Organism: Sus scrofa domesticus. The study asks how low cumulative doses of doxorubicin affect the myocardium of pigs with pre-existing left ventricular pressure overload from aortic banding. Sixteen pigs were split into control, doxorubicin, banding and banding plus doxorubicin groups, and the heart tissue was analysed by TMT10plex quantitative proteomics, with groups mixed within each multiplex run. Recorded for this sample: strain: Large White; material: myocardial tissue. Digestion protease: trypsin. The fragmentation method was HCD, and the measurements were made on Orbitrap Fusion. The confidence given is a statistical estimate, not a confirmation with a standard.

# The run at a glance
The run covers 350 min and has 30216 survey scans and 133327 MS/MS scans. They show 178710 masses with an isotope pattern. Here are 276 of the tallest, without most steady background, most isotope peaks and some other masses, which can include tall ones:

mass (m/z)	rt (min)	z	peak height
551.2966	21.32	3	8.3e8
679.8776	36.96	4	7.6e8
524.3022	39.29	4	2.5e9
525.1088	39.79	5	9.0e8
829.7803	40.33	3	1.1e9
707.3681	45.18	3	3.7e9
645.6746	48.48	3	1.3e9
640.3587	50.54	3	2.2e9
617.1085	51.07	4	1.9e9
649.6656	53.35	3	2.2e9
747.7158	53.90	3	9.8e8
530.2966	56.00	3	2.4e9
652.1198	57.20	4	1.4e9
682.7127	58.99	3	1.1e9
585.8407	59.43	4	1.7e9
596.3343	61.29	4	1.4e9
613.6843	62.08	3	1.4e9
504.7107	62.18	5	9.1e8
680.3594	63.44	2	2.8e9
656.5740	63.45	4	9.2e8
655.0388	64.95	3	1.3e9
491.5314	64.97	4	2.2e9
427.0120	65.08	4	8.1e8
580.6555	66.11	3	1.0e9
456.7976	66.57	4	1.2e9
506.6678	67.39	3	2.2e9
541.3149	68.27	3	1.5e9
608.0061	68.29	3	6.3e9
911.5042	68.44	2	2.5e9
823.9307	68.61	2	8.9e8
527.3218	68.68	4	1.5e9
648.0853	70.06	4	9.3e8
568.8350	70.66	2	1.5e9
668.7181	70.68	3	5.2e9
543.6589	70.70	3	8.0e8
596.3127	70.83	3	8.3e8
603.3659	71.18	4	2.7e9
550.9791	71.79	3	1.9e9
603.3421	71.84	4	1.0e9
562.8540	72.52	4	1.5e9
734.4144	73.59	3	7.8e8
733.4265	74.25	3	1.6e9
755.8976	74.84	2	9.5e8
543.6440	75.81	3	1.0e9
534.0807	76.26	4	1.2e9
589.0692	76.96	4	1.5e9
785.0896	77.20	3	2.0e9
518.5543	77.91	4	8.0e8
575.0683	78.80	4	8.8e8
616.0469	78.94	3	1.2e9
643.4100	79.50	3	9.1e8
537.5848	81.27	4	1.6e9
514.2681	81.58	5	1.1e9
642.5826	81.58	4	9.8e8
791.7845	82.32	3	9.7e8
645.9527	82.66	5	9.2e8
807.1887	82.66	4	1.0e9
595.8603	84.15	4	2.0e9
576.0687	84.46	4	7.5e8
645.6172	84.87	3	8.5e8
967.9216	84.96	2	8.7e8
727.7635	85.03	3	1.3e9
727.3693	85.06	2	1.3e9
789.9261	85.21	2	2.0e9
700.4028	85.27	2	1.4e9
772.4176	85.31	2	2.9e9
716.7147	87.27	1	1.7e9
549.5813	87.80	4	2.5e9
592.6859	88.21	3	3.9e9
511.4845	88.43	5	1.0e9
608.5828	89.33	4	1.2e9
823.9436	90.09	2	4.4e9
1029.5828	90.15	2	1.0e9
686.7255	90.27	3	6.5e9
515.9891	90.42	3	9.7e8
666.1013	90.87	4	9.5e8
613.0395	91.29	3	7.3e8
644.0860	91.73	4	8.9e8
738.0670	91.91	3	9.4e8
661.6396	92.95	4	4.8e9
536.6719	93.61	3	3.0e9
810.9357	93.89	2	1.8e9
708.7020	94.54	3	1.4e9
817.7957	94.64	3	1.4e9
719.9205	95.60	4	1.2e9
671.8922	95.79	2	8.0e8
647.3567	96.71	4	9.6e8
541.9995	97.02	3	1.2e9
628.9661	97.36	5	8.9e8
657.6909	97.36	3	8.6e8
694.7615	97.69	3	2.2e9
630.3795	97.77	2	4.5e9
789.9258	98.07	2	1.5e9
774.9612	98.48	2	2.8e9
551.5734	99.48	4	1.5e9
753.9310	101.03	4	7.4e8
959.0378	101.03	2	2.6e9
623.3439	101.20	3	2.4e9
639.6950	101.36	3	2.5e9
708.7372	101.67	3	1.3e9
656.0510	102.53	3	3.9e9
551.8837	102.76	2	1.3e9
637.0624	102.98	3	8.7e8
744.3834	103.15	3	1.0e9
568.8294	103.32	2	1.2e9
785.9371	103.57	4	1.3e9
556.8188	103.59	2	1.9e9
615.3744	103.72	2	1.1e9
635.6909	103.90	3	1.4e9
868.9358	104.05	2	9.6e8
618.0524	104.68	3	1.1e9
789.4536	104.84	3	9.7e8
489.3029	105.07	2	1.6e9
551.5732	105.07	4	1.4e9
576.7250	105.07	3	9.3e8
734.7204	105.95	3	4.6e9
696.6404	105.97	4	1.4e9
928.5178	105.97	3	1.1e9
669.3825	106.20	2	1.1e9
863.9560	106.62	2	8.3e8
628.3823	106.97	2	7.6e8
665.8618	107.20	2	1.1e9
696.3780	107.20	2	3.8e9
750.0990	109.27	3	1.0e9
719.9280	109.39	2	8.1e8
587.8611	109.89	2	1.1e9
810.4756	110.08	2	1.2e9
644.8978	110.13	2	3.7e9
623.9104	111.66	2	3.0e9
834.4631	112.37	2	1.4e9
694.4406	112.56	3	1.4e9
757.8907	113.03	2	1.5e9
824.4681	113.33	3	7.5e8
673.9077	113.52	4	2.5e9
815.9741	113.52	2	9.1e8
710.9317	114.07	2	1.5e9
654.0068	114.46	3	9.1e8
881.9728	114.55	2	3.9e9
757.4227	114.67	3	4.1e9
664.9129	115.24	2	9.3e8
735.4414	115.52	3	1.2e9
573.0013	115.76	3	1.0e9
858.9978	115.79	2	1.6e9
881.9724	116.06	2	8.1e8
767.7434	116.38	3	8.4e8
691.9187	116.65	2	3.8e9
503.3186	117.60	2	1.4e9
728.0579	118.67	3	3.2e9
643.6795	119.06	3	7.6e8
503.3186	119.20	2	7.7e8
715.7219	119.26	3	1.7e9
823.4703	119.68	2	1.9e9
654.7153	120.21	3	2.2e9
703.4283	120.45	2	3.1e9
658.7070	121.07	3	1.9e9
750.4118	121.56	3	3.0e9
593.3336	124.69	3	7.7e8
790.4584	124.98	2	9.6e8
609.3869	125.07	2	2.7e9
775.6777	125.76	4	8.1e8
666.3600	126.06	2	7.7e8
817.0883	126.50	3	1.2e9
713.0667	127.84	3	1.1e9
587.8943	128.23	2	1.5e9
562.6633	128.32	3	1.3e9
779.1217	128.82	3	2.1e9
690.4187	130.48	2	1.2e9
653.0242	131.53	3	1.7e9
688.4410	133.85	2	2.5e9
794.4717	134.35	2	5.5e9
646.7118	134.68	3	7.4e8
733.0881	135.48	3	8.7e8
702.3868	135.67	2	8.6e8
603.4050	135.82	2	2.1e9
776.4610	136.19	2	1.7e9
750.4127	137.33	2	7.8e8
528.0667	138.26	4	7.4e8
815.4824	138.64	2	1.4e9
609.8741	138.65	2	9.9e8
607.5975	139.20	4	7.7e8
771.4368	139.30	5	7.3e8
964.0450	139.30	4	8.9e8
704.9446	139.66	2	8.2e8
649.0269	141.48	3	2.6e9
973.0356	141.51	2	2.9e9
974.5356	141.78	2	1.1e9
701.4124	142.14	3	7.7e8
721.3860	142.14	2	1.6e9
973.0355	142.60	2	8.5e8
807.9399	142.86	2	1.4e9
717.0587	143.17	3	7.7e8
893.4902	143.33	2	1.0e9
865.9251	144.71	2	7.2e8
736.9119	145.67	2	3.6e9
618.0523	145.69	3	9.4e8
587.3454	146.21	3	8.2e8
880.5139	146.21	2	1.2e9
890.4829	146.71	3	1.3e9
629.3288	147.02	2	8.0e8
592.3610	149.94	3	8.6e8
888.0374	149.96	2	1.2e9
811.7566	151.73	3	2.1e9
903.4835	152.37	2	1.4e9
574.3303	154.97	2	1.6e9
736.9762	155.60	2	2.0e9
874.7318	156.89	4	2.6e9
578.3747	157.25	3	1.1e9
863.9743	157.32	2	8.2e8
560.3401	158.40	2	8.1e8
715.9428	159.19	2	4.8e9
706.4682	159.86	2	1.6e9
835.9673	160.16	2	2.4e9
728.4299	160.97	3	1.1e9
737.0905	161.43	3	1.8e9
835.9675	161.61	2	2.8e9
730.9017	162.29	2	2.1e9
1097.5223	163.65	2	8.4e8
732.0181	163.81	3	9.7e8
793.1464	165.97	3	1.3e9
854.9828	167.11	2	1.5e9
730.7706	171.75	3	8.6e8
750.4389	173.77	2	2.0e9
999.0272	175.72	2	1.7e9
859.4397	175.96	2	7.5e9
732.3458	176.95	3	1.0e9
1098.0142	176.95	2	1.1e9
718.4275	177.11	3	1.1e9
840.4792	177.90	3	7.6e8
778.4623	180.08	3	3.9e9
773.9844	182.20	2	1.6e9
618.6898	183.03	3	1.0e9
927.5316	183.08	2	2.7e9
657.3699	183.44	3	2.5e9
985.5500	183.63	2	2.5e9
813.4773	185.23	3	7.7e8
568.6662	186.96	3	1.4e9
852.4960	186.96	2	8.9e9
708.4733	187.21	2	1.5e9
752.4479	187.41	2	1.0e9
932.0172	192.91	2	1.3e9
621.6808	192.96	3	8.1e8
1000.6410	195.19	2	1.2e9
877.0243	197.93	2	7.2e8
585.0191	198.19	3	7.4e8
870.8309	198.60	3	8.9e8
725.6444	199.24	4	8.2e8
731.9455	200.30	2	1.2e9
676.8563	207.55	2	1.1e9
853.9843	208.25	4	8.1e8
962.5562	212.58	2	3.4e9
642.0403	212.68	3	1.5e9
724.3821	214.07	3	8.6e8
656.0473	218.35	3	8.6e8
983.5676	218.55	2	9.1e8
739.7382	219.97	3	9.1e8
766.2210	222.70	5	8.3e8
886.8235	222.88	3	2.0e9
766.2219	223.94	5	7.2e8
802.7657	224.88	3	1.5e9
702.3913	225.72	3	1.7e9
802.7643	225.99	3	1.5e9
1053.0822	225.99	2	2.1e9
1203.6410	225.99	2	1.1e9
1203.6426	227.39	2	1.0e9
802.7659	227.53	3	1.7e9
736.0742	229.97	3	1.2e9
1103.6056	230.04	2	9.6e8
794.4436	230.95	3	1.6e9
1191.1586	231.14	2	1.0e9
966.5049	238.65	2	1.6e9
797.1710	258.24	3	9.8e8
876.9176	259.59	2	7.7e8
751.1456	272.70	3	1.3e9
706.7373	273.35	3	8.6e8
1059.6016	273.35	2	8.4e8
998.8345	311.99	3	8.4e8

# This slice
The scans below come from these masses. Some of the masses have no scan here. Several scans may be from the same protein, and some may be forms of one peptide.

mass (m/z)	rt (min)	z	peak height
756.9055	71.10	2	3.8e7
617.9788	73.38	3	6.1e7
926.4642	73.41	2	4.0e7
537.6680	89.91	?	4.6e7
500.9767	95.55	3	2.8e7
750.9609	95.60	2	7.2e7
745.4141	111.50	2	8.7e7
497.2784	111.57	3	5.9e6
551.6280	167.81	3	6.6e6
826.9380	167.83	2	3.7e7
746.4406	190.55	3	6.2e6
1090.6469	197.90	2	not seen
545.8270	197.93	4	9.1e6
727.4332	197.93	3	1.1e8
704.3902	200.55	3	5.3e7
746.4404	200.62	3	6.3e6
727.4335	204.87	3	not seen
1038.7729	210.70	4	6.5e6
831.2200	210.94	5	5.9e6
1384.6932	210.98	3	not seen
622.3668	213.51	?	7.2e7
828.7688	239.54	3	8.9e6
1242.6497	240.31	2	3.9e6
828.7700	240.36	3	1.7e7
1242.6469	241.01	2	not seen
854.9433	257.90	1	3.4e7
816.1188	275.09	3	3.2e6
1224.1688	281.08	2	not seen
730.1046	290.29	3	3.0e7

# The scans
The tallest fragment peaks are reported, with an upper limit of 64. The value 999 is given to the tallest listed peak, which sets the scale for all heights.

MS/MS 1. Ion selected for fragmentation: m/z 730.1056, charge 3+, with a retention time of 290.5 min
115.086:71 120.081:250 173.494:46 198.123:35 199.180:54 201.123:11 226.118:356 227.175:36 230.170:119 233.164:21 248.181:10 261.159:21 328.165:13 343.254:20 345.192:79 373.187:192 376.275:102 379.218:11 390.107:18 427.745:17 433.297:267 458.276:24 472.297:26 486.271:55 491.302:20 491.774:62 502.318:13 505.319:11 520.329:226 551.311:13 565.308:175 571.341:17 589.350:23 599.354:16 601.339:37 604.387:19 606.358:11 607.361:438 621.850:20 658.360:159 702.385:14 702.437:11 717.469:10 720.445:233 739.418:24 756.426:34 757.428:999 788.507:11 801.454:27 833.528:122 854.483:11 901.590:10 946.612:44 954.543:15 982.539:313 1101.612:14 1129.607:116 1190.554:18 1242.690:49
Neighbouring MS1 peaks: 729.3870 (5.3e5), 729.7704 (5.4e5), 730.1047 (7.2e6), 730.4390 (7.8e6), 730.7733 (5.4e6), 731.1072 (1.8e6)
Possible peptides:
1. [TMT6plex]-IEEGVPQFLILISSGK[TMT6plex] 0.99
Source protein: Collagen alpha-3(VI) chain (A0A8D1GXN3)
Peaks accounted for: 120.08 immonium F | 198.12 internal PQ-28 | 199.18 internal LI-28 | 201.12 internal IS | 226.12 internal PQ | 227.18 internal LI | 230.17 tag ion | 233.16 internal FL-28 | 261.16 internal FL | 343.25 b1 | 373.19 internal PQF | 376.28 y1 | 433.30 y2 | 472.30 b2 | 486.27 internal PQFL | 502.32 y3-18 | 520.33 y3 | 589.35 y4-18 | 599.35 internal PQFLI | 601.34 b3 | 607.36 y4 | 658.36 b4 | 702.44 y5-18 | 720.45 y5 | 739.42 b5-18 | 757.43 b5 | 833.53 y6 | 854.48 b6 | 946.61 y7 | 954.54 a7 | 982.54 b7 | 1101.61 a8 | 1129.61 b8 | 1242.69 b9

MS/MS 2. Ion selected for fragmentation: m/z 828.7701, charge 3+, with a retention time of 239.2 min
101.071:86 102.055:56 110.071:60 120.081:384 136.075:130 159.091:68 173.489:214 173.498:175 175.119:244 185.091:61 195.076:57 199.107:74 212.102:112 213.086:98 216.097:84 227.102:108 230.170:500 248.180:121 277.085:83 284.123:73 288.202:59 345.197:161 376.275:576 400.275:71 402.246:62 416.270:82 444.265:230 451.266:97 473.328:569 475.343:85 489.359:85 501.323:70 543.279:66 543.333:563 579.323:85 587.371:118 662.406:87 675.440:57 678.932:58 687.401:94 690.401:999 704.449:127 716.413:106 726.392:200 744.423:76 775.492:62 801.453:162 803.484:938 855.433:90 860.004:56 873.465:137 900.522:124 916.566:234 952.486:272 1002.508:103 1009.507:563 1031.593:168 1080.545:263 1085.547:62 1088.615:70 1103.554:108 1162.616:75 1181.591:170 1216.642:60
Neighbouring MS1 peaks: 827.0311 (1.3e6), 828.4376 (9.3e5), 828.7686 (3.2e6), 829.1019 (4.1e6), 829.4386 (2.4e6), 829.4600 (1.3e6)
Possible peptides:
1. [TMT6plex]-DVVFLIDGSQTAGPEFQYIR 0.99
Source protein: Collagen alpha-3(VI) chain (A0A8D1GXN3)
Peaks accounted for: 101.07 immonium Q | 102.06 immonium E | 120.08 immonium F | 136.08 immonium Y | 175.12 y1 | 199.11 internal PE-28 | 216.10 internal SQ | 227.10 internal PE | 230.17 tag ion | 284.12 internal GPE | 288.20 y2 | 345.20 b1 | 416.27 a2 | 444.27 b2 | 451.27 y3 | 543.33 b3 | 579.32 y4 | 662.41 a4 | 690.40 b4 | 726.39 y5 | 775.49 a5 | 803.48 b5 | 855.43 y6 | 916.57 b6 | 952.49 y7 | 1009.51 y8 | 1031.59 b7 | 1080.55 y9 | 1088.62 b8 | 1181.59 y10

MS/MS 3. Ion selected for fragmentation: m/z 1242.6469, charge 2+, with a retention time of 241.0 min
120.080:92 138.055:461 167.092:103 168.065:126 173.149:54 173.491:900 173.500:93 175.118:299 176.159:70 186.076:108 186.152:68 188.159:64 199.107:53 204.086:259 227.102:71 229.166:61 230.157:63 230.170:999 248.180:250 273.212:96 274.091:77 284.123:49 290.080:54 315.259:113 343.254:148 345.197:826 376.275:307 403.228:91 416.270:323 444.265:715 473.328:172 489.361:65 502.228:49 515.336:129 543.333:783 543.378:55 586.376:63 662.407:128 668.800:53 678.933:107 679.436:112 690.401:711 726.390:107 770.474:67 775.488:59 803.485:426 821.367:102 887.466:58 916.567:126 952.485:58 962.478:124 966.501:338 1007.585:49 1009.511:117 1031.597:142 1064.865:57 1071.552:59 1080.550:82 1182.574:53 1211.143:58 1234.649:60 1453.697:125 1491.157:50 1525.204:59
Same neutral mass as scan 2, in a different charge state, but 2 min later. Shared peaks include scan 2's b5, b6, b7, y1, y5, y7, y8 and y9.
Possible peptides:
1. [TMT6plex]-DVVFLIDGSQTAGPEFQYIR 0.99
Source protein: Collagen alpha-3(VI) chain (A0A8D1GXN3)
Peaks accounted for: 120.08 immonium F | 175.12 y1 | 199.11 internal PE-28 | 227.10 internal PE | 230.17 tag ion | 284.12 internal GPE | 345.20 b1 | 416.27 a2 | 444.27 b2 | 502.23 internal PEFQ | 515.34 a3 | 543.33 b3 | 662.41 a4 | 690.40 b4 | 726.39 y5 | 775.49 a5 | 803.49 b5 | 916.57 b6 | 952.49 y7 | 962.48 y17-18^2 | 1009.51 y8 | 1031.60 b7 | 1080.55 y9 | 1453.70 y13

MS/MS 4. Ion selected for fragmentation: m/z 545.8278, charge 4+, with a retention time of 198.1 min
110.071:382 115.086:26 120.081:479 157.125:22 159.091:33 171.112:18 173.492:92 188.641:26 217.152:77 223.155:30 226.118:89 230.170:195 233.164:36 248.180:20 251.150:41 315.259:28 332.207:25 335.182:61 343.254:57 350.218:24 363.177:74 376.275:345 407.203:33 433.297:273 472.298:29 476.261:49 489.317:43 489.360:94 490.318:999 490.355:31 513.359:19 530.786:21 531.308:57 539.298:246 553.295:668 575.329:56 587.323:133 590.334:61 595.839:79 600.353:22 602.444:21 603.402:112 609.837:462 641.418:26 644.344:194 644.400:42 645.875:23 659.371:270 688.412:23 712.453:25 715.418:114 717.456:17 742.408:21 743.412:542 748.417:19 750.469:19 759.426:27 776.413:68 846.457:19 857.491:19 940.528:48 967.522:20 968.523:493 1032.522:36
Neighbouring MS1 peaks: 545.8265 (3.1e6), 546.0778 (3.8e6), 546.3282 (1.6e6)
Possible peptides:
1. [TMT6plex]-IEDGVPQHLVLFLGGK[TMT6plex] 0.99
Source protein: Collagen alpha-3(VI) chain (A0A8D1GXN3)
Peaks accounted for: 110.07 immonium H | 120.08 immonium F | 171.11 internal LG | 188.64 y1^2 | 217.15 y2^2 | 223.16 internal HL-28 | 226.12 internal PQ | 230.17 tag ion | 251.15 internal HL | 315.26 a1 | 343.25 b1 | 350.22 internal HLV | 363.18 internal PQH | 376.28 y1 | 433.30 y2 | 472.30 b2 | 476.26 internal PQHL | 490.32 y3 | 553.30 b8^2 | 575.33 internal PQHLV | 587.32 b3 | 603.40 y4 | 609.84 b9^2 | 644.34 b4 | 659.37 b10^2 | 688.41 internal PQHLVL | 715.42 a5 | 743.41 b5 | 750.47 y5 | 940.53 a7 | 968.52 b7

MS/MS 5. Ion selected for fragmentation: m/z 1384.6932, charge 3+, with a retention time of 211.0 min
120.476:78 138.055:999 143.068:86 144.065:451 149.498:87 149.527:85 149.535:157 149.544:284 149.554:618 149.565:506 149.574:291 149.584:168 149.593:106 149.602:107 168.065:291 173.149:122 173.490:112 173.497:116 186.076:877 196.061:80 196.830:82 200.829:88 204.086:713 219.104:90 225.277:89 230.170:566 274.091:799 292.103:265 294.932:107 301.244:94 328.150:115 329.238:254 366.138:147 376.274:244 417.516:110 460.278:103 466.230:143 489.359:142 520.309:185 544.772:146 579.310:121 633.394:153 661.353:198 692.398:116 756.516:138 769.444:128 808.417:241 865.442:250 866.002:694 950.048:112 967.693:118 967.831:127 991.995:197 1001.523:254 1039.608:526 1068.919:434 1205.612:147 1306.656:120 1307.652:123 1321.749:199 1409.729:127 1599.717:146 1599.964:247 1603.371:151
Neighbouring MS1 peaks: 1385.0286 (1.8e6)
Possible peptides:
1. [TMT6plex]-VMNSFGPSGVTPAPPGVDILPPSRPEK[TMT6plex], carrying O-linked sugar of composition HexNAc1Hex1NeuAc2 (+947.323 Da) at an undetermined site 0.90
Source protein: Collagen alpha-3(VI) chain (A0A8D1GXN3)
Peaks accounted for: 138.06 oxonium HexNAc fragment | 144.07 oxonium HexNAc fragment | 168.07 oxonium HexNAc-2H2O | 186.08 oxonium HexNAc-H2O | 204.09 oxonium HexNAc | 230.17 tag ion | 274.09 oxonium NeuAc-H2O | 292.10 oxonium NeuAc | 301.24 a1 | 329.24 b1 | 366.14 oxonium HexHexNAc | 376.27 y1 | 460.28 b2 | 466.23 internal PPGVD | 520.31 y7^2 | 579.31 internal PPGVDI | 633.39 y9^2 | 661.35 b4 | 808.42 b5 | 865.44 b6 | 866.00 y14^2 | 950.05 y16^2 | 1039.61 y7 | 1068.92 Y0^3 | 1205.61 b10 | 1306.66 b11 | 1307.65 b11 iso1

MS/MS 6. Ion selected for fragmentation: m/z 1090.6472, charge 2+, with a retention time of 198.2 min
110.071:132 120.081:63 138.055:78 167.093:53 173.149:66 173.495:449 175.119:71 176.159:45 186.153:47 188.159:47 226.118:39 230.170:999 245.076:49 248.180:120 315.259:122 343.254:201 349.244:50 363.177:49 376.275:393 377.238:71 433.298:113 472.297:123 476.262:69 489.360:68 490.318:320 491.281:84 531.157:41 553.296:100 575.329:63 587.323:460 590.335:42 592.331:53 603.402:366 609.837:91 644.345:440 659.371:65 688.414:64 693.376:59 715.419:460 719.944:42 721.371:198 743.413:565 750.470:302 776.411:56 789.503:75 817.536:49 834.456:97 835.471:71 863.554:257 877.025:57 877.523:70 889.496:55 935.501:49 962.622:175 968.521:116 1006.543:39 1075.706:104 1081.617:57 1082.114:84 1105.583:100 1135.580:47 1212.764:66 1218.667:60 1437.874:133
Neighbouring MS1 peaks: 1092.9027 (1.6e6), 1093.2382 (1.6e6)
Same neutral mass as scan 4, in a different charge state and at about the same time. The peaks in common include scan 4's b8^2, b9^2, b10^2, y1, y2, y3, y4 and y5.
Possible peptides:
1. [TMT6plex]-IEDGVPQHLVLFLGGK[TMT6plex] 0.99
Source protein: Collagen alpha-3(VI) chain (A0A8D1GXN3)
Peaks accounted for: 110.07 immonium H | 120.08 immonium F | 226.12 internal PQ | 230.17 tag ion | 245.08 internal ED | 315.26 a1 | 343.25 b1 | 363.18 internal PQH | 376.28 y1 | 433.30 y2 | 472.30 b2 | 476.26 internal PQHL | 490.32 y3 | 553.30 b8^2 | 575.33 internal PQHLV | 587.32 b3 | 603.40 y4 | 609.84 b9^2 | 644.35 b4 | 659.37 b10^2 | 688.41 internal PQHLVL | 715.42 a5 | 743.41 b5 | 750.47 y5 | 863.55 y6 | 962.62 y7 | 968.52 b7 | 1075.71 y8 | 1105.58 b8 | 1212.76 y9 | 1218.67 b9 | 1437.87 y11
Likely co-fragmented peptide: [TMT6plex]-FNTEITAENLTINLK[TMT6plex]/2 at m/z 1090.12, with 489.36 y2 | 491.28 b2 | 592.33 b3 | 721.37 b4 | 817.54 y5 | 834.46 b5 | 935.50 b6 | 1006.54 b7 | 1135.58 b8

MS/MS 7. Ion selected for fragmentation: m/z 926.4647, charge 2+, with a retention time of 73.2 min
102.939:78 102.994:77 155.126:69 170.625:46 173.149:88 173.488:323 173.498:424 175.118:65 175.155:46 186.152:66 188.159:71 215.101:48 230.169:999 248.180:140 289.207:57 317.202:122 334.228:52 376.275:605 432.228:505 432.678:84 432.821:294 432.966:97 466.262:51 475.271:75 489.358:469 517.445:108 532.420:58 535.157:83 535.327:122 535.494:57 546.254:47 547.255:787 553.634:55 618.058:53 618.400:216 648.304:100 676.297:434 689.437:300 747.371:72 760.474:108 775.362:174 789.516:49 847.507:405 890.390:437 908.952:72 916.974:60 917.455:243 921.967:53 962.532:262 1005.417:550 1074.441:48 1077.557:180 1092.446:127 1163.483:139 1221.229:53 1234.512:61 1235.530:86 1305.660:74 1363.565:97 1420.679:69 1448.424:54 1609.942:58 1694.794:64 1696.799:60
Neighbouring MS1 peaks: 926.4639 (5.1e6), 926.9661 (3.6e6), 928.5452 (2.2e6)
Possible peptides:
1. [TMT6plex]-SDDEVDDSAAELK[TMT6plex] 0.99
Source protein: Collagen alpha-3(VI) chain (A0A8D1GXN3)
Peaks accounted for: 215.10 internal VD | 230.17 tag ion | 289.21 a1 | 317.20 b1 | 376.28 y1 | 432.23 b2 | 489.36 y2 | 547.26 b3 | 618.40 y3 | 648.30 a4 | 676.30 b4 | 689.44 y4 | 747.37 a5 | 760.47 y5 | 775.36 b5 | 847.51 y6 | 890.39 b6 | 917.46 parent-18^2 | 962.53 y7 | 1005.42 b7 | 1074.44 b8-18 | 1077.56 y8 | 1092.45 b8 | 1163.48 b9 | 1234.51 b10 | 1305.66 y10 | 1363.57 b11

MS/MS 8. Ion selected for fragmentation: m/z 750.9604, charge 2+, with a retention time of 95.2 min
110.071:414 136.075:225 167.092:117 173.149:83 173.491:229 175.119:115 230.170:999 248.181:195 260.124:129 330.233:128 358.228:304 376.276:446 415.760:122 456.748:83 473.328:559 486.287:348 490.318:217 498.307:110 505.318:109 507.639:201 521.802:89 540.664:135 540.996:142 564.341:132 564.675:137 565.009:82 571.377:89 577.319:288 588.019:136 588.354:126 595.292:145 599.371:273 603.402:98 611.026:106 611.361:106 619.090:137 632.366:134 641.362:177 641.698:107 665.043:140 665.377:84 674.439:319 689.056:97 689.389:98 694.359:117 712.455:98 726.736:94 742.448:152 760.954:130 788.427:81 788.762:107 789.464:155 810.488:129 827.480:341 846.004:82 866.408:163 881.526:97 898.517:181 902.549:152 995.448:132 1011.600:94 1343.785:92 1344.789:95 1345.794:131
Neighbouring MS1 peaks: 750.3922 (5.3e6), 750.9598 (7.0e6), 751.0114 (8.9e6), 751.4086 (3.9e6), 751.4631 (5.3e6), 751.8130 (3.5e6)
Possible peptides:
1. [TMT6plex]-QQIIDAINK[TMT6plex] 0.99
Source protein: Collagen alpha-3(VI) chain (A0A8D1GXN3)
Peaks accounted for: 230.17 tag ion | 330.23 a1 | 358.23 b1 | 376.28 y1 | 486.29 b2 | 490.32 y2 | 571.38 a3 | 599.37 b3 | 603.40 y3 | 674.44 y4 | 712.46 b4 | 742.45 parent-17^2 | 789.46 y5 | 827.48 b5 | 898.52 b6 | 902.55 y6 | 1011.60 b7

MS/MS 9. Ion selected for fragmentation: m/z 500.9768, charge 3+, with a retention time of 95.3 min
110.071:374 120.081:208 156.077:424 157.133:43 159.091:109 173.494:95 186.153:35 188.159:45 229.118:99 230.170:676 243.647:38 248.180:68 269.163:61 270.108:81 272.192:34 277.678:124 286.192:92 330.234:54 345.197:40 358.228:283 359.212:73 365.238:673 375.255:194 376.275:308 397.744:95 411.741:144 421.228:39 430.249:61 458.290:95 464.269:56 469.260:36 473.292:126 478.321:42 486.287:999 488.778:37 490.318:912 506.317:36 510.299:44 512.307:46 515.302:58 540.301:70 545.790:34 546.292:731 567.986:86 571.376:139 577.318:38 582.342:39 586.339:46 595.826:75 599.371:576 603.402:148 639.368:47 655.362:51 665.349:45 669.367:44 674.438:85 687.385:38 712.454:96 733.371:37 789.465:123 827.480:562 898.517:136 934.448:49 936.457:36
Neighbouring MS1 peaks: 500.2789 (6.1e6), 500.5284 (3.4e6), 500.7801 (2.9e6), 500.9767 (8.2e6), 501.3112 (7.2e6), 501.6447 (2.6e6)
Same neutral mass as scan 8, at another charge and at about the same time. Shared peaks include scan 8's b4, b5, b6, y1, y2, y3, y4 and y5.
Possible peptides:
1. [TMT6plex]-QQIIDAINK[TMT6plex] 0.99
Source protein: Collagen alpha-3(VI) chain (A0A8D1GXN3)
Peaks accounted for: 229.12 internal ID | 230.17 tag ion | 330.23 a1 | 358.23 b1 | 376.28 y1 | 458.29 a2 | 469.26 b2-17 | 473.29 y2-17 | 486.29 b2 | 490.32 y2 | 571.38 a3 | 582.34 b3-17 | 599.37 b3 | 603.40 y3 | 674.44 y4 | 712.45 b4 | 789.47 y5 | 827.48 b5 | 898.52 b6

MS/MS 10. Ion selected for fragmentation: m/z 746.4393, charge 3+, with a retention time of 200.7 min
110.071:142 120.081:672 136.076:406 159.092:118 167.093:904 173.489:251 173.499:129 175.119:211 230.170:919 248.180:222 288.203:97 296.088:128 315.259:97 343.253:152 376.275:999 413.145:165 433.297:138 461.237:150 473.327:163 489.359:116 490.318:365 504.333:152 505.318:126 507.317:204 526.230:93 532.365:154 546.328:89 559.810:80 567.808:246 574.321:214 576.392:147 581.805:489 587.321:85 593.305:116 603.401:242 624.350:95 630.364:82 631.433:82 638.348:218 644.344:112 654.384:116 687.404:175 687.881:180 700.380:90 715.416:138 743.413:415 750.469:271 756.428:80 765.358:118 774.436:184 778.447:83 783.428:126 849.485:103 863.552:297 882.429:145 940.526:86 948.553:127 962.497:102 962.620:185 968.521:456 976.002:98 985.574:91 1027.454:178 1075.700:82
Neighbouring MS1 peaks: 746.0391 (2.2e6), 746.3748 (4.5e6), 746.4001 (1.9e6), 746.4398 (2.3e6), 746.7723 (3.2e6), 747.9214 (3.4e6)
Against scan 4, the neutral mass is about 57.01 Da heavier. The peaks in common include that scan's b4, b5, b7, y1, y2, y3, y4 and y5. Moved by the same mass, divided by the ion's charge: that scan's b8^2 to 581.81, b9^2 to 638.35, b10^2 to 687.88.
Possible peptides:
1. [TMT6plex]-IEDGVPQH[Carbamidomethyl]LVLFLGGK[TMT6plex] 0.90
Source protein: Collagen alpha-3(VI) chain (A0A8D1GXN3)
Peaks accounted for: 110.07 immonium H | 120.08 immonium F | 230.17 tag ion | 315.26 a1 | 343.25 b1 | 376.28 y1 | 433.30 y2 | 490.32 y3 | 581.81 b8^2 | 587.32 b3 | 603.40 y4 | 638.35 b9^2 | 644.34 b4 | 687.88 b10^2 | 715.42 a5 | 743.41 b5 | 750.47 y5 | 863.55 y6 | 940.53 a7 | 962.62 y7 | 968.52 b7 | 1075.70 y8

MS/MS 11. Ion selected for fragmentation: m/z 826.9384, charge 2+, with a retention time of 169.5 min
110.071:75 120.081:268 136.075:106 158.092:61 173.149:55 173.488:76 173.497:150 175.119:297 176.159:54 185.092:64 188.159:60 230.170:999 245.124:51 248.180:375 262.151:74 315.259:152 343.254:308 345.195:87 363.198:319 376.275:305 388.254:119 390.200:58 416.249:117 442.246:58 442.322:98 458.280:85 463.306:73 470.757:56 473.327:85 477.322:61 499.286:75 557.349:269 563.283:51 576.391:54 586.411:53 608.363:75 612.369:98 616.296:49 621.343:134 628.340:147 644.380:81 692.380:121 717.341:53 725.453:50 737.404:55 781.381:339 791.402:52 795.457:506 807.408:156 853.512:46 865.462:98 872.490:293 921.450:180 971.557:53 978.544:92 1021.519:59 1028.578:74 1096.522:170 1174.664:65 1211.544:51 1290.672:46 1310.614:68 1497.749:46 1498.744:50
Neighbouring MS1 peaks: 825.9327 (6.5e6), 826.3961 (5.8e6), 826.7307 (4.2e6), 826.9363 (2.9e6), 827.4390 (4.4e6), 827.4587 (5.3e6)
Possible peptides:
1. [TMT6plex]-LVDSLDVGFDTSR 0.99
Source protein: Collagen alpha-3(VI) chain (A0A8D1GXN3)
Peaks accounted for: 120.08 immonium F | 158.09 y1-17 | 175.12 y1 | 230.17 tag ion | 245.12 y2-17 | 262.15 y2 | 315.26 a1 | 343.25 b1 | 363.20 y3 | 442.32 b2 | 557.35 b3 | 644.38 b4 | 781.38 y7 | 872.49 b6 | 971.56 b7 | 1028.58 b8 | 1096.52 y10 | 1211.54 y11 | 1290.67 b10 | 1310.61 y12

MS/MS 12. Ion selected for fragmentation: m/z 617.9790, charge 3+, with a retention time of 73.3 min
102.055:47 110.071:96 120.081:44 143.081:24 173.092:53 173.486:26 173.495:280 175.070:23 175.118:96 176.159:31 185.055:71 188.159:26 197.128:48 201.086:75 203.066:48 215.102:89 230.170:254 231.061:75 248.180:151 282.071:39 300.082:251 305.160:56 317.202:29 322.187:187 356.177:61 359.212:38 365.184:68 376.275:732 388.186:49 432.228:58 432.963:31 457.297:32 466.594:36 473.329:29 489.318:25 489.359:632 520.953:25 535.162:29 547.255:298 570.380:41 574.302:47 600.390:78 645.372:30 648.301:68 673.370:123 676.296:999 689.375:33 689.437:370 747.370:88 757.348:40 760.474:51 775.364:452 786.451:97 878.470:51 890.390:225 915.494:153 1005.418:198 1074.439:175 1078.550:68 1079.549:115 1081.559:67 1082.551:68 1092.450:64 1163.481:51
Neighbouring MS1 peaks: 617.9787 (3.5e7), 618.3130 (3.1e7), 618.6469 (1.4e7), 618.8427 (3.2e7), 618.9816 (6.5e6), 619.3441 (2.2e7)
The same neutral mass as scan 7, at another charge and at about the same time. Shared peaks include scan 7's b6, b7, b8, b9, y1, y2, y4 and y5.
Possible peptides:
1. [TMT6plex]-SDDEVDDSAAELK[TMT6plex] 0.99
Source protein: Collagen alpha-3(VI) chain (A0A8D1GXN3)
Peaks accounted for: 102.06 immonium E | 143.08 internal AA | 173.09 internal AE-28 | 175.07 internal DS-28 | 185.06 internal DS-18 | 201.09 internal AE | 203.07 internal DS | 215.10 internal VD | 230.17 tag ion | 231.06 internal DD | 317.20 b1 | 376.28 y1 | 432.23 b2 | 489.36 y2 | 547.26 b3 | 600.39 y3-18 | 648.30 a4 | 676.30 b4 | 689.44 y4 | 747.37 a5 | 757.35 b5-18 | 760.47 y5 | 775.36 b5 | 890.39 b6 | 1005.42 b7 | 1074.44 b8-18 | 1092.45 b8 | 1163.48 b9

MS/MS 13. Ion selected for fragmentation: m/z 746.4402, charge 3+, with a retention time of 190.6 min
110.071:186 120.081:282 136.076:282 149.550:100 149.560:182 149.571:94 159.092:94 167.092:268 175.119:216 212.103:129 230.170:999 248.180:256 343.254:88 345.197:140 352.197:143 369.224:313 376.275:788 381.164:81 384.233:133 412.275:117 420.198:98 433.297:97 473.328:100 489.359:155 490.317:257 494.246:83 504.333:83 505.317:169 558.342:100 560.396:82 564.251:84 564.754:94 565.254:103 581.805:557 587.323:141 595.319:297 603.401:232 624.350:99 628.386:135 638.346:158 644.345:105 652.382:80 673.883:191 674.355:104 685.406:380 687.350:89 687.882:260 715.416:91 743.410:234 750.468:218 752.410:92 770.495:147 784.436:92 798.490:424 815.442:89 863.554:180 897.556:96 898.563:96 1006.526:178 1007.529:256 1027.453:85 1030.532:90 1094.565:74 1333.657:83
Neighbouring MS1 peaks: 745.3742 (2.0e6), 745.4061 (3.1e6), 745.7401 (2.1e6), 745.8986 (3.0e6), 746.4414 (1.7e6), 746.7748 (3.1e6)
The same precursor as scan 10, but 10 min earlier. Shared peaks include that scan's b9^2, b10^2, y1, y2, y3, y4, y5 and y6.
Possible peptides:
1. [TMT6plex]-IEDGVPQH[Carbamidomethyl]LVLFLGGK[TMT6plex] 0.70
2. another sequence or form 0.30
Source protein: Collagen alpha-3(VI) chain (A0A8D1GXN3), if the peptide is right
Peaks accounted for: 110.07 immonium H | 120.08 immonium F | 230.17 tag ion | 343.25 b1 | 376.28 y1 | 420.20 internal PQH[Carbamidomethyl] | 433.30 y2 | 490.32 y3 | 581.81 b8^2 | 587.32 b3 | 603.40 y4 | 638.35 b9^2 | 644.35 b4 | 687.88 b10^2 | 715.42 a5 | 743.41 b5 | 750.47 y5 | 863.55 y6

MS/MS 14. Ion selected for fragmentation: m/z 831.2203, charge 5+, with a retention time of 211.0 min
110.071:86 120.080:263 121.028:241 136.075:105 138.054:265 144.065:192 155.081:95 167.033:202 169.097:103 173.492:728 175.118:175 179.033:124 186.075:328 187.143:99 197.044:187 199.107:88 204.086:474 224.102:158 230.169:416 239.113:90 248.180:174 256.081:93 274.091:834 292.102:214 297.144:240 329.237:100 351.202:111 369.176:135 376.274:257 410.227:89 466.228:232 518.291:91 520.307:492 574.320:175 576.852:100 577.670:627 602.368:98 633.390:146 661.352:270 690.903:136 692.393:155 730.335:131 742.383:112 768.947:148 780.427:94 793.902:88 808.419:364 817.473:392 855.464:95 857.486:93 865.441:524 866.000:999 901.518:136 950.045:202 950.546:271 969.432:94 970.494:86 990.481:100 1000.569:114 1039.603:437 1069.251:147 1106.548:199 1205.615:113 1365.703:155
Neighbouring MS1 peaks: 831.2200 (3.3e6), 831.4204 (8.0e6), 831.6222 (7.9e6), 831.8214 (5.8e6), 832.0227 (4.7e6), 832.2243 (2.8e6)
Possible peptides: unknown

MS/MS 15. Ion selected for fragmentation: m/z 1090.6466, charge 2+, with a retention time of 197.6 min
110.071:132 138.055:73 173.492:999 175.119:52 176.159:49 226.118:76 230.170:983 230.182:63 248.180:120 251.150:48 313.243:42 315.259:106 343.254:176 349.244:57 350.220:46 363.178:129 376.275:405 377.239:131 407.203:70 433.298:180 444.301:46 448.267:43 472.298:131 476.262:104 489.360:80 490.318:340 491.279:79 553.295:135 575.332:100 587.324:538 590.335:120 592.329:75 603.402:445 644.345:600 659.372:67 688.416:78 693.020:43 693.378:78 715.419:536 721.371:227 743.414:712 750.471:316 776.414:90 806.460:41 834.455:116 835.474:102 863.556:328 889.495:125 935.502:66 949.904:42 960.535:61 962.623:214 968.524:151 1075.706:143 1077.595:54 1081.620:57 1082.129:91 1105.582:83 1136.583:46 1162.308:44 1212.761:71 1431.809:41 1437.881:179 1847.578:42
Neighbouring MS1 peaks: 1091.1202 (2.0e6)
Same precursor as scan 6. Recurring here: that scan's y3, y4, y5, y6, y7, y8, y9 and y11.
Possible peptides:
1. [TMT6plex]-IEDGVPQHLVLFLGGK[TMT6plex] 0.99
Source protein: Collagen alpha-3(VI) chain (A0A8D1GXN3)
Peaks accounted for: 110.07 immonium H | 226.12 internal PQ | 230.17 tag ion | 251.15 internal HL | 315.26 a1 | 343.25 b1 | 350.22 internal HLV | 363.18 internal PQH | 376.28 y1 | 433.30 y2 | 444.30 a2 | 472.30 b2 | 476.26 internal PQHL | 490.32 y3 | 553.30 b8^2 | 575.33 internal PQHLV | 587.32 b3 | 603.40 y4 | 644.35 b4 | 659.37 b10^2 | 688.42 internal PQHLVL | 715.42 a5 | 743.41 b5 | 750.47 y5 | 863.56 y6 | 962.62 y7 | 968.52 b7 | 1075.71 y8 | 1077.60 a8 | 1082.13 parent-17^2 | 1105.58 b8 | 1212.76 y9 | 1437.88 y11
Likely co-fragmented peptide: [TMT6plex]-FNTEITAENLTINLK[TMT6plex]/2 at m/z 1090.12, with 489.36 y2 | 491.28 b2 | 592.33 b3 | 721.37 b4 | 834.46 b5 | 935.50 b6

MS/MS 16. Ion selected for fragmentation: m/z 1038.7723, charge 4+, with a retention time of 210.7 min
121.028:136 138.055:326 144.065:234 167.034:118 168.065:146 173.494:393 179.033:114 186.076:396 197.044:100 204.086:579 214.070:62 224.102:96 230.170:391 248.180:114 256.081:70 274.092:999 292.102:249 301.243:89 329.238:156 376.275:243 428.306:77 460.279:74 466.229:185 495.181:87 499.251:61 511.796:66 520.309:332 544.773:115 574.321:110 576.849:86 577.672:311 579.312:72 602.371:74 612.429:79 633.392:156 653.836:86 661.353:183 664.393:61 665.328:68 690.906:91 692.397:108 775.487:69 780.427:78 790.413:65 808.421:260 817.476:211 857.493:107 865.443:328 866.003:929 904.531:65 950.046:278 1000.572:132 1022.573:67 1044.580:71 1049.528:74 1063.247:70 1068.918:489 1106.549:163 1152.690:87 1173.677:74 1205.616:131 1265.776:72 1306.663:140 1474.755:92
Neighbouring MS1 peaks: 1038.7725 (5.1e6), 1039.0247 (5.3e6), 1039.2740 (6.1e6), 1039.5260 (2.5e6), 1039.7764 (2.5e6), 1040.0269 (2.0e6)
Possible peptides:
1. [TMT6plex]-VMNSFGPSGVTPAPPGVDILPPSRPEK[TMT6plex] with O-linked sugar of composition HexNAc1Hex1NeuAc2 (+947.323 Da) (unlocalised) 0.90
Source protein: Collagen alpha-3(VI) chain (A0A8D1GXN3)
Peaks accounted for: 138.06 oxonium HexNAc fragment | 144.07 oxonium HexNAc fragment | 168.07 oxonium HexNAc-2H2O | 186.08 oxonium HexNAc-H2O | 204.09 oxonium HexNAc | 230.17 tag ion | 274.09 oxonium NeuAc-H2O | 292.10 oxonium NeuAc | 301.24 a1 | 329.24 b1 | 376.28 y1 | 460.28 b2 | 466.23 internal PPGVD | 511.80 y7-17^2 | 520.31 y7^2 | 574.32 b3 | 576.85 y8^2 | 577.67 y14^3 | 579.31 internal PPGVDI | 602.37 y3 | 633.39 y9^2 | 661.35 b4 | 690.91 y10^2 | 780.43 a5 | 790.41 b5-18 | 808.42 b5 | 817.48 y13^2 | 857.49 y14-17^2 | 865.44 b6 | 866.00 y14^2 | 950.05 y16^2 | 1000.57 y17^2 | 1022.57 y7-17 | 1049.53 b8 | 1068.92 Y0^3 | 1106.55 b9 | 1152.69 y8 | 1205.62 b10 | 1265.78 y9 | 1306.66 b11 | 1474.76 b13

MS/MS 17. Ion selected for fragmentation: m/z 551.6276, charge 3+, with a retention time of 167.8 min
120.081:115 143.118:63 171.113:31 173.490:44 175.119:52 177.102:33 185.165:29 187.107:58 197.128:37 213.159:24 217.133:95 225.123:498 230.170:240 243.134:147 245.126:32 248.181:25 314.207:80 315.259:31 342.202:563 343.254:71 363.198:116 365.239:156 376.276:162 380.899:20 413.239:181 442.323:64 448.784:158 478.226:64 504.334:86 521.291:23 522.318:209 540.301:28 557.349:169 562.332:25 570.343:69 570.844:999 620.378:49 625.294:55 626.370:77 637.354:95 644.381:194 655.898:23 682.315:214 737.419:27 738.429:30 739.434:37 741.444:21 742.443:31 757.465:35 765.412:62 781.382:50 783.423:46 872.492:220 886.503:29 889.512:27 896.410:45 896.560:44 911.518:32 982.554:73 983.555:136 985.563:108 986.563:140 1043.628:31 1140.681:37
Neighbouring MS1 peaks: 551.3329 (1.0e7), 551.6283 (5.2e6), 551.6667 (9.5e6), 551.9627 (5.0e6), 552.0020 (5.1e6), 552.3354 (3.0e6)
Same neutral mass as scan 11, at another charge, but 2 min earlier. Shared peaks include that scan's b1, b2, b3, b4, b6, y1, y3 and y7.
Possible peptides:
1. [TMT6plex]-LVDSLDVGFDTSR 0.99
Source protein: Collagen alpha-3(VI) chain (A0A8D1GXN3)
Peaks accounted for: 120.08 immonium F | 175.12 y1 | 230.17 tag ion | 245.13 y2-17 | 315.26 a1 | 343.25 b1 | 363.20 y3 | 442.32 b2 | 478.23 y4 | 557.35 b3 | 625.29 y5 | 626.37 b4-18 | 644.38 b4 | 682.32 y6 | 757.47 b5 | 781.38 y7 | 872.49 b6 | 896.41 y8

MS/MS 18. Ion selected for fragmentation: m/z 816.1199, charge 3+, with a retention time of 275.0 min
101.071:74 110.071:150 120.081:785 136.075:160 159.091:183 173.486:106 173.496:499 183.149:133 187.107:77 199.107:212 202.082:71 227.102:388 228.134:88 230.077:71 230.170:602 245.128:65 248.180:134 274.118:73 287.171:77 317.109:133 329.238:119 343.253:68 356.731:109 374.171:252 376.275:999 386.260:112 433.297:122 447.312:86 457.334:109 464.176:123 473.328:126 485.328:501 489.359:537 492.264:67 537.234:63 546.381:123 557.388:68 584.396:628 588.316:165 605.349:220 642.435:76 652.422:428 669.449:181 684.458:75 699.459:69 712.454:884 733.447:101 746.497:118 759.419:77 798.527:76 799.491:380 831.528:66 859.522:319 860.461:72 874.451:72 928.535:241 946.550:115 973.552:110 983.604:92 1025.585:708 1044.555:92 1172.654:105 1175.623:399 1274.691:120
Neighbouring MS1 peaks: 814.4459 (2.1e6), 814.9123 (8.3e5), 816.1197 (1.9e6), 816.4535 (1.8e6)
Possible peptides:
1. [TMT6plex]-VGVVQFSNDVFPEFYLK[TMT6plex] 0.99
Source protein: Collagen alpha-3(VI) chain (A0A8D1GXN3)
Peaks accounted for: 101.07 immonium Q | 120.08 immonium F | 136.08 immonium Y | 199.11 internal PE-28 | 202.08 internal SN | 227.10 internal PE | 228.13 internal VQ | 230.08 internal ND | 230.17 tag ion | 245.13 internal FP | 317.11 internal SND | 329.24 b1 | 374.17 internal FPE | 376.28 y1 | 386.26 b2 | 457.33 a3 | 464.18 internal FSND | 485.33 b3 | 489.36 y2 | 537.23 internal PEFY | 584.40 b4 | 652.42 y3 | 684.46 a5 | 712.45 b5 | 799.49 y4 | 831.53 a6 | 859.52 b6 | 928.54 y5 | 946.55 b7 | 1025.59 y6 | 1172.65 y7 | 1175.62 b9 | 1274.69 b10

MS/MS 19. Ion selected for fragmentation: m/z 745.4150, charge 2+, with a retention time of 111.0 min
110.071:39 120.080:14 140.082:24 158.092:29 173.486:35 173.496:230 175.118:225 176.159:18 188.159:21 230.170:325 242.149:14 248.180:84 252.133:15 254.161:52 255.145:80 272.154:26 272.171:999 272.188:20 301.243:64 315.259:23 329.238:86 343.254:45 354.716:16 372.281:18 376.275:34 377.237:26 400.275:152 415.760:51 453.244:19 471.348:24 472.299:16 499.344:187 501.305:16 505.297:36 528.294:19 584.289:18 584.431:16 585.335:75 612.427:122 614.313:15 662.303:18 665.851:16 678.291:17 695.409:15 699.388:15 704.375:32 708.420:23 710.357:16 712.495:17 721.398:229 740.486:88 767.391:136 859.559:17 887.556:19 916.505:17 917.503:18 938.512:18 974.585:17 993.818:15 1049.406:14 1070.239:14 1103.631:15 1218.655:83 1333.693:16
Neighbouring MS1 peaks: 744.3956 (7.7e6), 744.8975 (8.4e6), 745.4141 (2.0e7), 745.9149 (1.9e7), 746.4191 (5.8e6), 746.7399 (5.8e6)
Possible peptides:
1. [TMT6plex]-VAVIQFSEDPR 0.99
Source protein: Collagen alpha-3(VI) chain (A0A8D1GXN3)
Peaks accounted for: 120.08 immonium F | 158.09 y1-17 | 175.12 y1 | 230.17 tag ion | 242.15 internal IQ | 254.16 y2-18 | 255.15 y2-17 | 272.17 y2 | 301.24 a1 | 329.24 b1 | 372.28 a2 | 400.28 b2 | 471.35 a3 | 499.34 b3 | 584.43 a4 | 612.43 b4 | 712.50 a5 | 740.49 b5 | 859.56 a6 | 887.56 b6 | 974.59 b7 | 1103.63 b8 | 1218.66 b9

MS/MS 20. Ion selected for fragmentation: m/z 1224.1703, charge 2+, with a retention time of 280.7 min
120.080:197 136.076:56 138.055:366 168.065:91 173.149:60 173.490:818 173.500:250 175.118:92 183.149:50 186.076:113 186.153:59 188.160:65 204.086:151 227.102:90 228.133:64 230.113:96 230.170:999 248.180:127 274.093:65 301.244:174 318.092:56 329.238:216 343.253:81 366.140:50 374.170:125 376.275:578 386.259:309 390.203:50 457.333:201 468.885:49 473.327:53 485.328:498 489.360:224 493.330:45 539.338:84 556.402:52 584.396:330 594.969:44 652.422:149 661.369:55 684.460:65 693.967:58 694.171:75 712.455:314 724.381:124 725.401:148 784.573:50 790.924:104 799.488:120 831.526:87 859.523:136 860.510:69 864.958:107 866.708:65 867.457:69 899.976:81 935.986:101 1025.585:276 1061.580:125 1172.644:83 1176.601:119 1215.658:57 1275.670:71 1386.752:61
Against scan 18, this peptide measures about 0.99 Da heavier. Shared peaks include scan 18's b5, b6, y1, y2, y3, y4, y6 and y7. Shifted by that mass: scan 18's b9 to 1176.60, b10 to 1275.67.
Possible peptides:
1. [TMT6plex]-VGVVQFSN[Deamidated]DVFPEFYLK[TMT6plex] 0.98
Source protein: Collagen alpha-3(VI) chain (A0A8D1GXN3)
Peaks accounted for: 120.08 immonium F | 136.08 immonium Y | 227.10 internal PE | 228.13 internal VQ | 230.17 tag ion | 301.24 a1 | 318.09 internal SN[Deamidated]D | 329.24 b1 | 374.17 internal FPE | 376.28 y1 | 386.26 b2 | 457.33 a3 | 485.33 b3 | 489.36 y2 | 556.40 a4 | 584.40 b4 | 652.42 y3 | 684.46 a5 | 712.46 b5 | 799.49 y4 | 831.53 a6 | 859.52 b6 | 1025.59 y6 | 1061.58 b8 | 1172.64 y7 | 1176.60 b9 | 1215.66 parent-17^2 | 1275.67 b10 | 1386.75 y9

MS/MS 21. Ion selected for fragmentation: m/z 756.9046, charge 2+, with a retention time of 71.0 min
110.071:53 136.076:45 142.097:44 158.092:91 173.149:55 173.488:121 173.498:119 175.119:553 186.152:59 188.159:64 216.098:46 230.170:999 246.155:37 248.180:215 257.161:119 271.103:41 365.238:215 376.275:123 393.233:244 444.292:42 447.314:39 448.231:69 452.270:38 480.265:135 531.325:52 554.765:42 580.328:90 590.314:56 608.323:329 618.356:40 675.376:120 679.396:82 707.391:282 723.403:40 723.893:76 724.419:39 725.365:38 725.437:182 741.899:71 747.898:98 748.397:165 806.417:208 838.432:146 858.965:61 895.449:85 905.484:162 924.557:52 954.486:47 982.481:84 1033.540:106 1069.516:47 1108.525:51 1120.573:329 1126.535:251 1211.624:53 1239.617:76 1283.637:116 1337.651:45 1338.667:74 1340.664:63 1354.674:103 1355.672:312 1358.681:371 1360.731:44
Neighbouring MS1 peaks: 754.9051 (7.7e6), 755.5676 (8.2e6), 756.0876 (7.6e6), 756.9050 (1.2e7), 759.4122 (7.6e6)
Possible peptides:
1. [TMT6plex]-YSQVMGSSGIVR 0.99
Source protein: Collagen alpha-3(VI) chain (A0A8D1GXN3)
Peaks accounted for: 136.08 immonium Y | 158.09 y1-17 | 175.12 y1 | 216.10 internal SQ | 230.17 tag ion | 257.16 y2-17 | 365.24 a1 | 393.23 b1 | 444.29 y4 | 452.27 a2 | 480.27 b2 | 531.33 y5 | 580.33 a3 | 590.31 b3-18 | 608.32 b3 | 618.36 y6 | 675.38 y7 | 679.40 a4 | 707.39 b4 | 747.90 parent-18^2 | 748.40 parent-17^2 | 806.42 y8 | 838.43 b5 | 895.45 b6 | 905.48 y9 | 954.49 a7 | 982.48 b7 | 1033.54 y10 | 1069.52 b8 | 1108.53 b9-18 | 1120.57 y11 | 1126.54 b9 | 1211.62 a10 | 1239.62 b10

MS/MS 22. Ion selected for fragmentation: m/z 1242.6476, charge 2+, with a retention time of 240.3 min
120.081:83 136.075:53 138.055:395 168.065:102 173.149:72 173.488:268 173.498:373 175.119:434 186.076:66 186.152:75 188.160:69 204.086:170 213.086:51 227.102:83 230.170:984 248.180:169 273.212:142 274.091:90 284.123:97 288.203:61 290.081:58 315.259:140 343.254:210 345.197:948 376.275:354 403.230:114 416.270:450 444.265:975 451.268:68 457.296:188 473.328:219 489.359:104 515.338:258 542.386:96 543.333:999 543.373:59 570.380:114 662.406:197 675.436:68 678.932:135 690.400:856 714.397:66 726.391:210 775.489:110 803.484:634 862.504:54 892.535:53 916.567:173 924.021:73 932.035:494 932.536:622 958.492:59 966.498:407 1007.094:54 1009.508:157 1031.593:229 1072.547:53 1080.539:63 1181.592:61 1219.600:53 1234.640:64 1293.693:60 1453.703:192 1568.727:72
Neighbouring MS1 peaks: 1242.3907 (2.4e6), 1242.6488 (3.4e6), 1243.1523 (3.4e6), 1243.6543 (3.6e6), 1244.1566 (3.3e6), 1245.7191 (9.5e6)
The same precursor as scan 3. Shared peaks include that scan's b5, b6, b7, y1, y5, y8, y9 and y13.
Possible peptides:
1. [TMT6plex]-DVVFLIDGSQTAGPEFQYIR 0.99
Source protein: Collagen alpha-3(VI) chain (A0A8D1GXN3)
Peaks accounted for: 120.08 immonium F | 136.08 immonium Y | 175.12 y1 | 227.10 internal PE | 230.17 tag ion | 284.12 internal GPE | 288.20 y2 | 345.20 b1 | 416.27 a2 | 444.27 b2 | 451.27 y3 | 515.34 a3 | 543.33 b3 | 662.41 a4 | 690.40 b4 | 726.39 y5 | 775.49 a5 | 803.48 b5 | 916.57 b6 | 1009.51 y8 | 1031.59 b7 | 1080.54 y9 | 1181.59 y10 | 1453.70 y13 | 1568.73 y14

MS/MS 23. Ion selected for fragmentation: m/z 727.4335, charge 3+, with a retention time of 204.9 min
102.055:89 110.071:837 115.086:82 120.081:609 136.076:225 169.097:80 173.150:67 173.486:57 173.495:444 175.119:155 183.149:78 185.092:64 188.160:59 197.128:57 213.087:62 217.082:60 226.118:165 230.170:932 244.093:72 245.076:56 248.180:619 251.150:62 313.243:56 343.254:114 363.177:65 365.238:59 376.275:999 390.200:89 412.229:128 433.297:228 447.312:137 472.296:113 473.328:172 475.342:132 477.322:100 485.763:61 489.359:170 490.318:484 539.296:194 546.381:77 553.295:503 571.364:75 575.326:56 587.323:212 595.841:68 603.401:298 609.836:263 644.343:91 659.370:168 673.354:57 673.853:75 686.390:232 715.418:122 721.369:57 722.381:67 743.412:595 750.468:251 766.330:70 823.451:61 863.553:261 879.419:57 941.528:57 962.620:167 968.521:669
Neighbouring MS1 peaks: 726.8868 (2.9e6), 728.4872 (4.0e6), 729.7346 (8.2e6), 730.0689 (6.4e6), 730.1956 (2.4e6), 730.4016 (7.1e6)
The same neutral mass as scan 15, at another charge, but 7 min later. Recurring here: scan 15's b10^2, y1, y2, y3, y4, y5, y6 and y7.
Possible peptides:
1. [TMT6plex]-IEDGVPQHLVLFLGGK[TMT6plex] 0.99
Source protein: Collagen alpha-3(VI) chain (A0A8D1GXN3)
Peaks accounted for: 102.06 immonium E | 110.07 immonium H | 120.08 immonium F | 197.13 internal VP | 217.08 internal ED-28 | 226.12 internal PQ | 230.17 tag ion | 245.08 internal ED | 251.15 internal HL | 343.25 b1 | 363.18 internal PQH | 376.28 y1 | 433.30 y2 | 472.30 b2 | 490.32 y3 | 553.30 b8^2 | 575.33 internal PQHLV | 587.32 b3 | 603.40 y4 | 609.84 b9^2 | 644.34 b4 | 659.37 b10^2 | 715.42 a5 | 743.41 b5 | 750.47 y5 | 863.55 y6 | 962.62 y7 | 968.52 b7

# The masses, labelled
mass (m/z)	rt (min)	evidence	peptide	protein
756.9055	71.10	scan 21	[TMT6plex]-YSQVMGSSGIVR	Collagen alpha-3(VI) chain (A0A8D1GXN3)
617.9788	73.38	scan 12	[TMT6plex]-SDDEVDDSAAELK[TMT6plex]	Collagen alpha-3(VI) chain (A0A8D1GXN3)
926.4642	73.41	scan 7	[TMT6plex]-SDDEVDDSAAELK[TMT6plex]	Collagen alpha-3(VI) chain (A0A8D1GXN3)
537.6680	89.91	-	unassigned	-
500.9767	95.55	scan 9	[TMT6plex]-QQIIDAINK[TMT6plex]	Collagen alpha-3(VI) chain (A0A8D1GXN3)
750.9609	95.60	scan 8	[TMT6plex]-QQIIDAINK[TMT6plex]	Collagen alpha-3(VI) chain (A0A8D1GXN3)
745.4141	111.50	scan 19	[TMT6plex]-VAVIQFSEDPR	Collagen alpha-3(VI) chain (A0A8D1GXN3)
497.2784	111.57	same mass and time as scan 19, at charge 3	[TMT6plex]-VAVIQFSEDPR	Collagen alpha-3(VI) chain (A0A8D1GXN3)
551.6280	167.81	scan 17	[TMT6plex]-LVDSLDVGFDTSR	Collagen alpha-3(VI) chain (A0A8D1GXN3)
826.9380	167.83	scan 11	[TMT6plex]-LVDSLDVGFDTSR	Collagen alpha-3(VI) chain (A0A8D1GXN3)
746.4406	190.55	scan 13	[TMT6plex]-IEDGVPQH[Carbamidomethyl]LVLFLGGK[TMT6plex] (uncertain)	Collagen alpha-3(VI) chain (A0A8D1GXN3), if the peptide is right
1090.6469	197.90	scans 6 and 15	[TMT6plex]-IEDGVPQHLVLFLGGK[TMT6plex]	Collagen alpha-3(VI) chain (A0A8D1GXN3)
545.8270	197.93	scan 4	[TMT6plex]-IEDGVPQHLVLFLGGK[TMT6plex]	Collagen alpha-3(VI) chain (A0A8D1GXN3)
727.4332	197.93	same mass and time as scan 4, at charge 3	[TMT6plex]-IEDGVPQHLVLFLGGK[TMT6plex]	Collagen alpha-3(VI) chain (A0A8D1GXN3)
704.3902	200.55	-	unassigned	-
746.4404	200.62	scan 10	[TMT6plex]-IEDGVPQH[Carbamidomethyl]LVLFLGGK[TMT6plex]	Collagen alpha-3(VI) chain (A0A8D1GXN3)
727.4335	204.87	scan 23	[TMT6plex]-IEDGVPQHLVLFLGGK[TMT6plex]	Collagen alpha-3(VI) chain (A0A8D1GXN3)
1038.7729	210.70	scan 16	[TMT6plex]-VMNSFGPSGVTPAPPGVDILPPSRPEK[TMT6plex] + O-linked sugar of composition HexNAc1Hex1NeuAc2 (+947.323 Da) (site open)	Collagen alpha-3(VI) chain (A0A8D1GXN3)
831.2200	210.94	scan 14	unassigned	-
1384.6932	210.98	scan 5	[TMT6plex]-VMNSFGPSGVTPAPPGVDILPPSRPEK[TMT6plex] and O-linked sugar of composition HexNAc1Hex1NeuAc2 (+947.323 Da), position not fixed by the fragments	Collagen alpha-3(VI) chain (A0A8D1GXN3)
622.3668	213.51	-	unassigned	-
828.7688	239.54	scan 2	[TMT6plex]-DVVFLIDGSQTAGPEFQYIR	Collagen alpha-3(VI) chain (A0A8D1GXN3)
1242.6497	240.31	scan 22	[TMT6plex]-DVVFLIDGSQTAGPEFQYIR	Collagen alpha-3(VI) chain (A0A8D1GXN3)
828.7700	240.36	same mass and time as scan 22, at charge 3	[TMT6plex]-DVVFLIDGSQTAGPEFQYIR	Collagen alpha-3(VI) chain (A0A8D1GXN3)
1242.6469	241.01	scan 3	[TMT6plex]-DVVFLIDGSQTAGPEFQYIR	Collagen alpha-3(VI) chain (A0A8D1GXN3)
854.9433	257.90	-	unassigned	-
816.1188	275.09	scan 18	[TMT6plex]-VGVVQFSNDVFPEFYLK[TMT6plex]	Collagen alpha-3(VI) chain (A0A8D1GXN3)
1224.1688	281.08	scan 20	[TMT6plex]-VGVVQFSN[Deamidated]DVFPEFYLK[TMT6plex]	Collagen alpha-3(VI) chain (A0A8D1GXN3)
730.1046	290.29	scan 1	[TMT6plex]-IEEGVPQFLILISSGK[TMT6plex]	Collagen alpha-3(VI) chain (A0A8D1GXN3)

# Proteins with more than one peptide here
- Scans 1, 2, 3, 4, 5, 6, 7, 8, 9, 10, 11, 12, 15, 16, 17, 18, 19, 20, 21, 22 and 23: 10 peptides of Collagen alpha-3(VI) chain (A0A8D1GXN3). These scans cover residues 735-754, 760-783, 834-862, 977-993, 1038-1053, 1061-1072, 1111-1137 and 1202-1210 of its 2697 residues. Scan 13 may belong here too.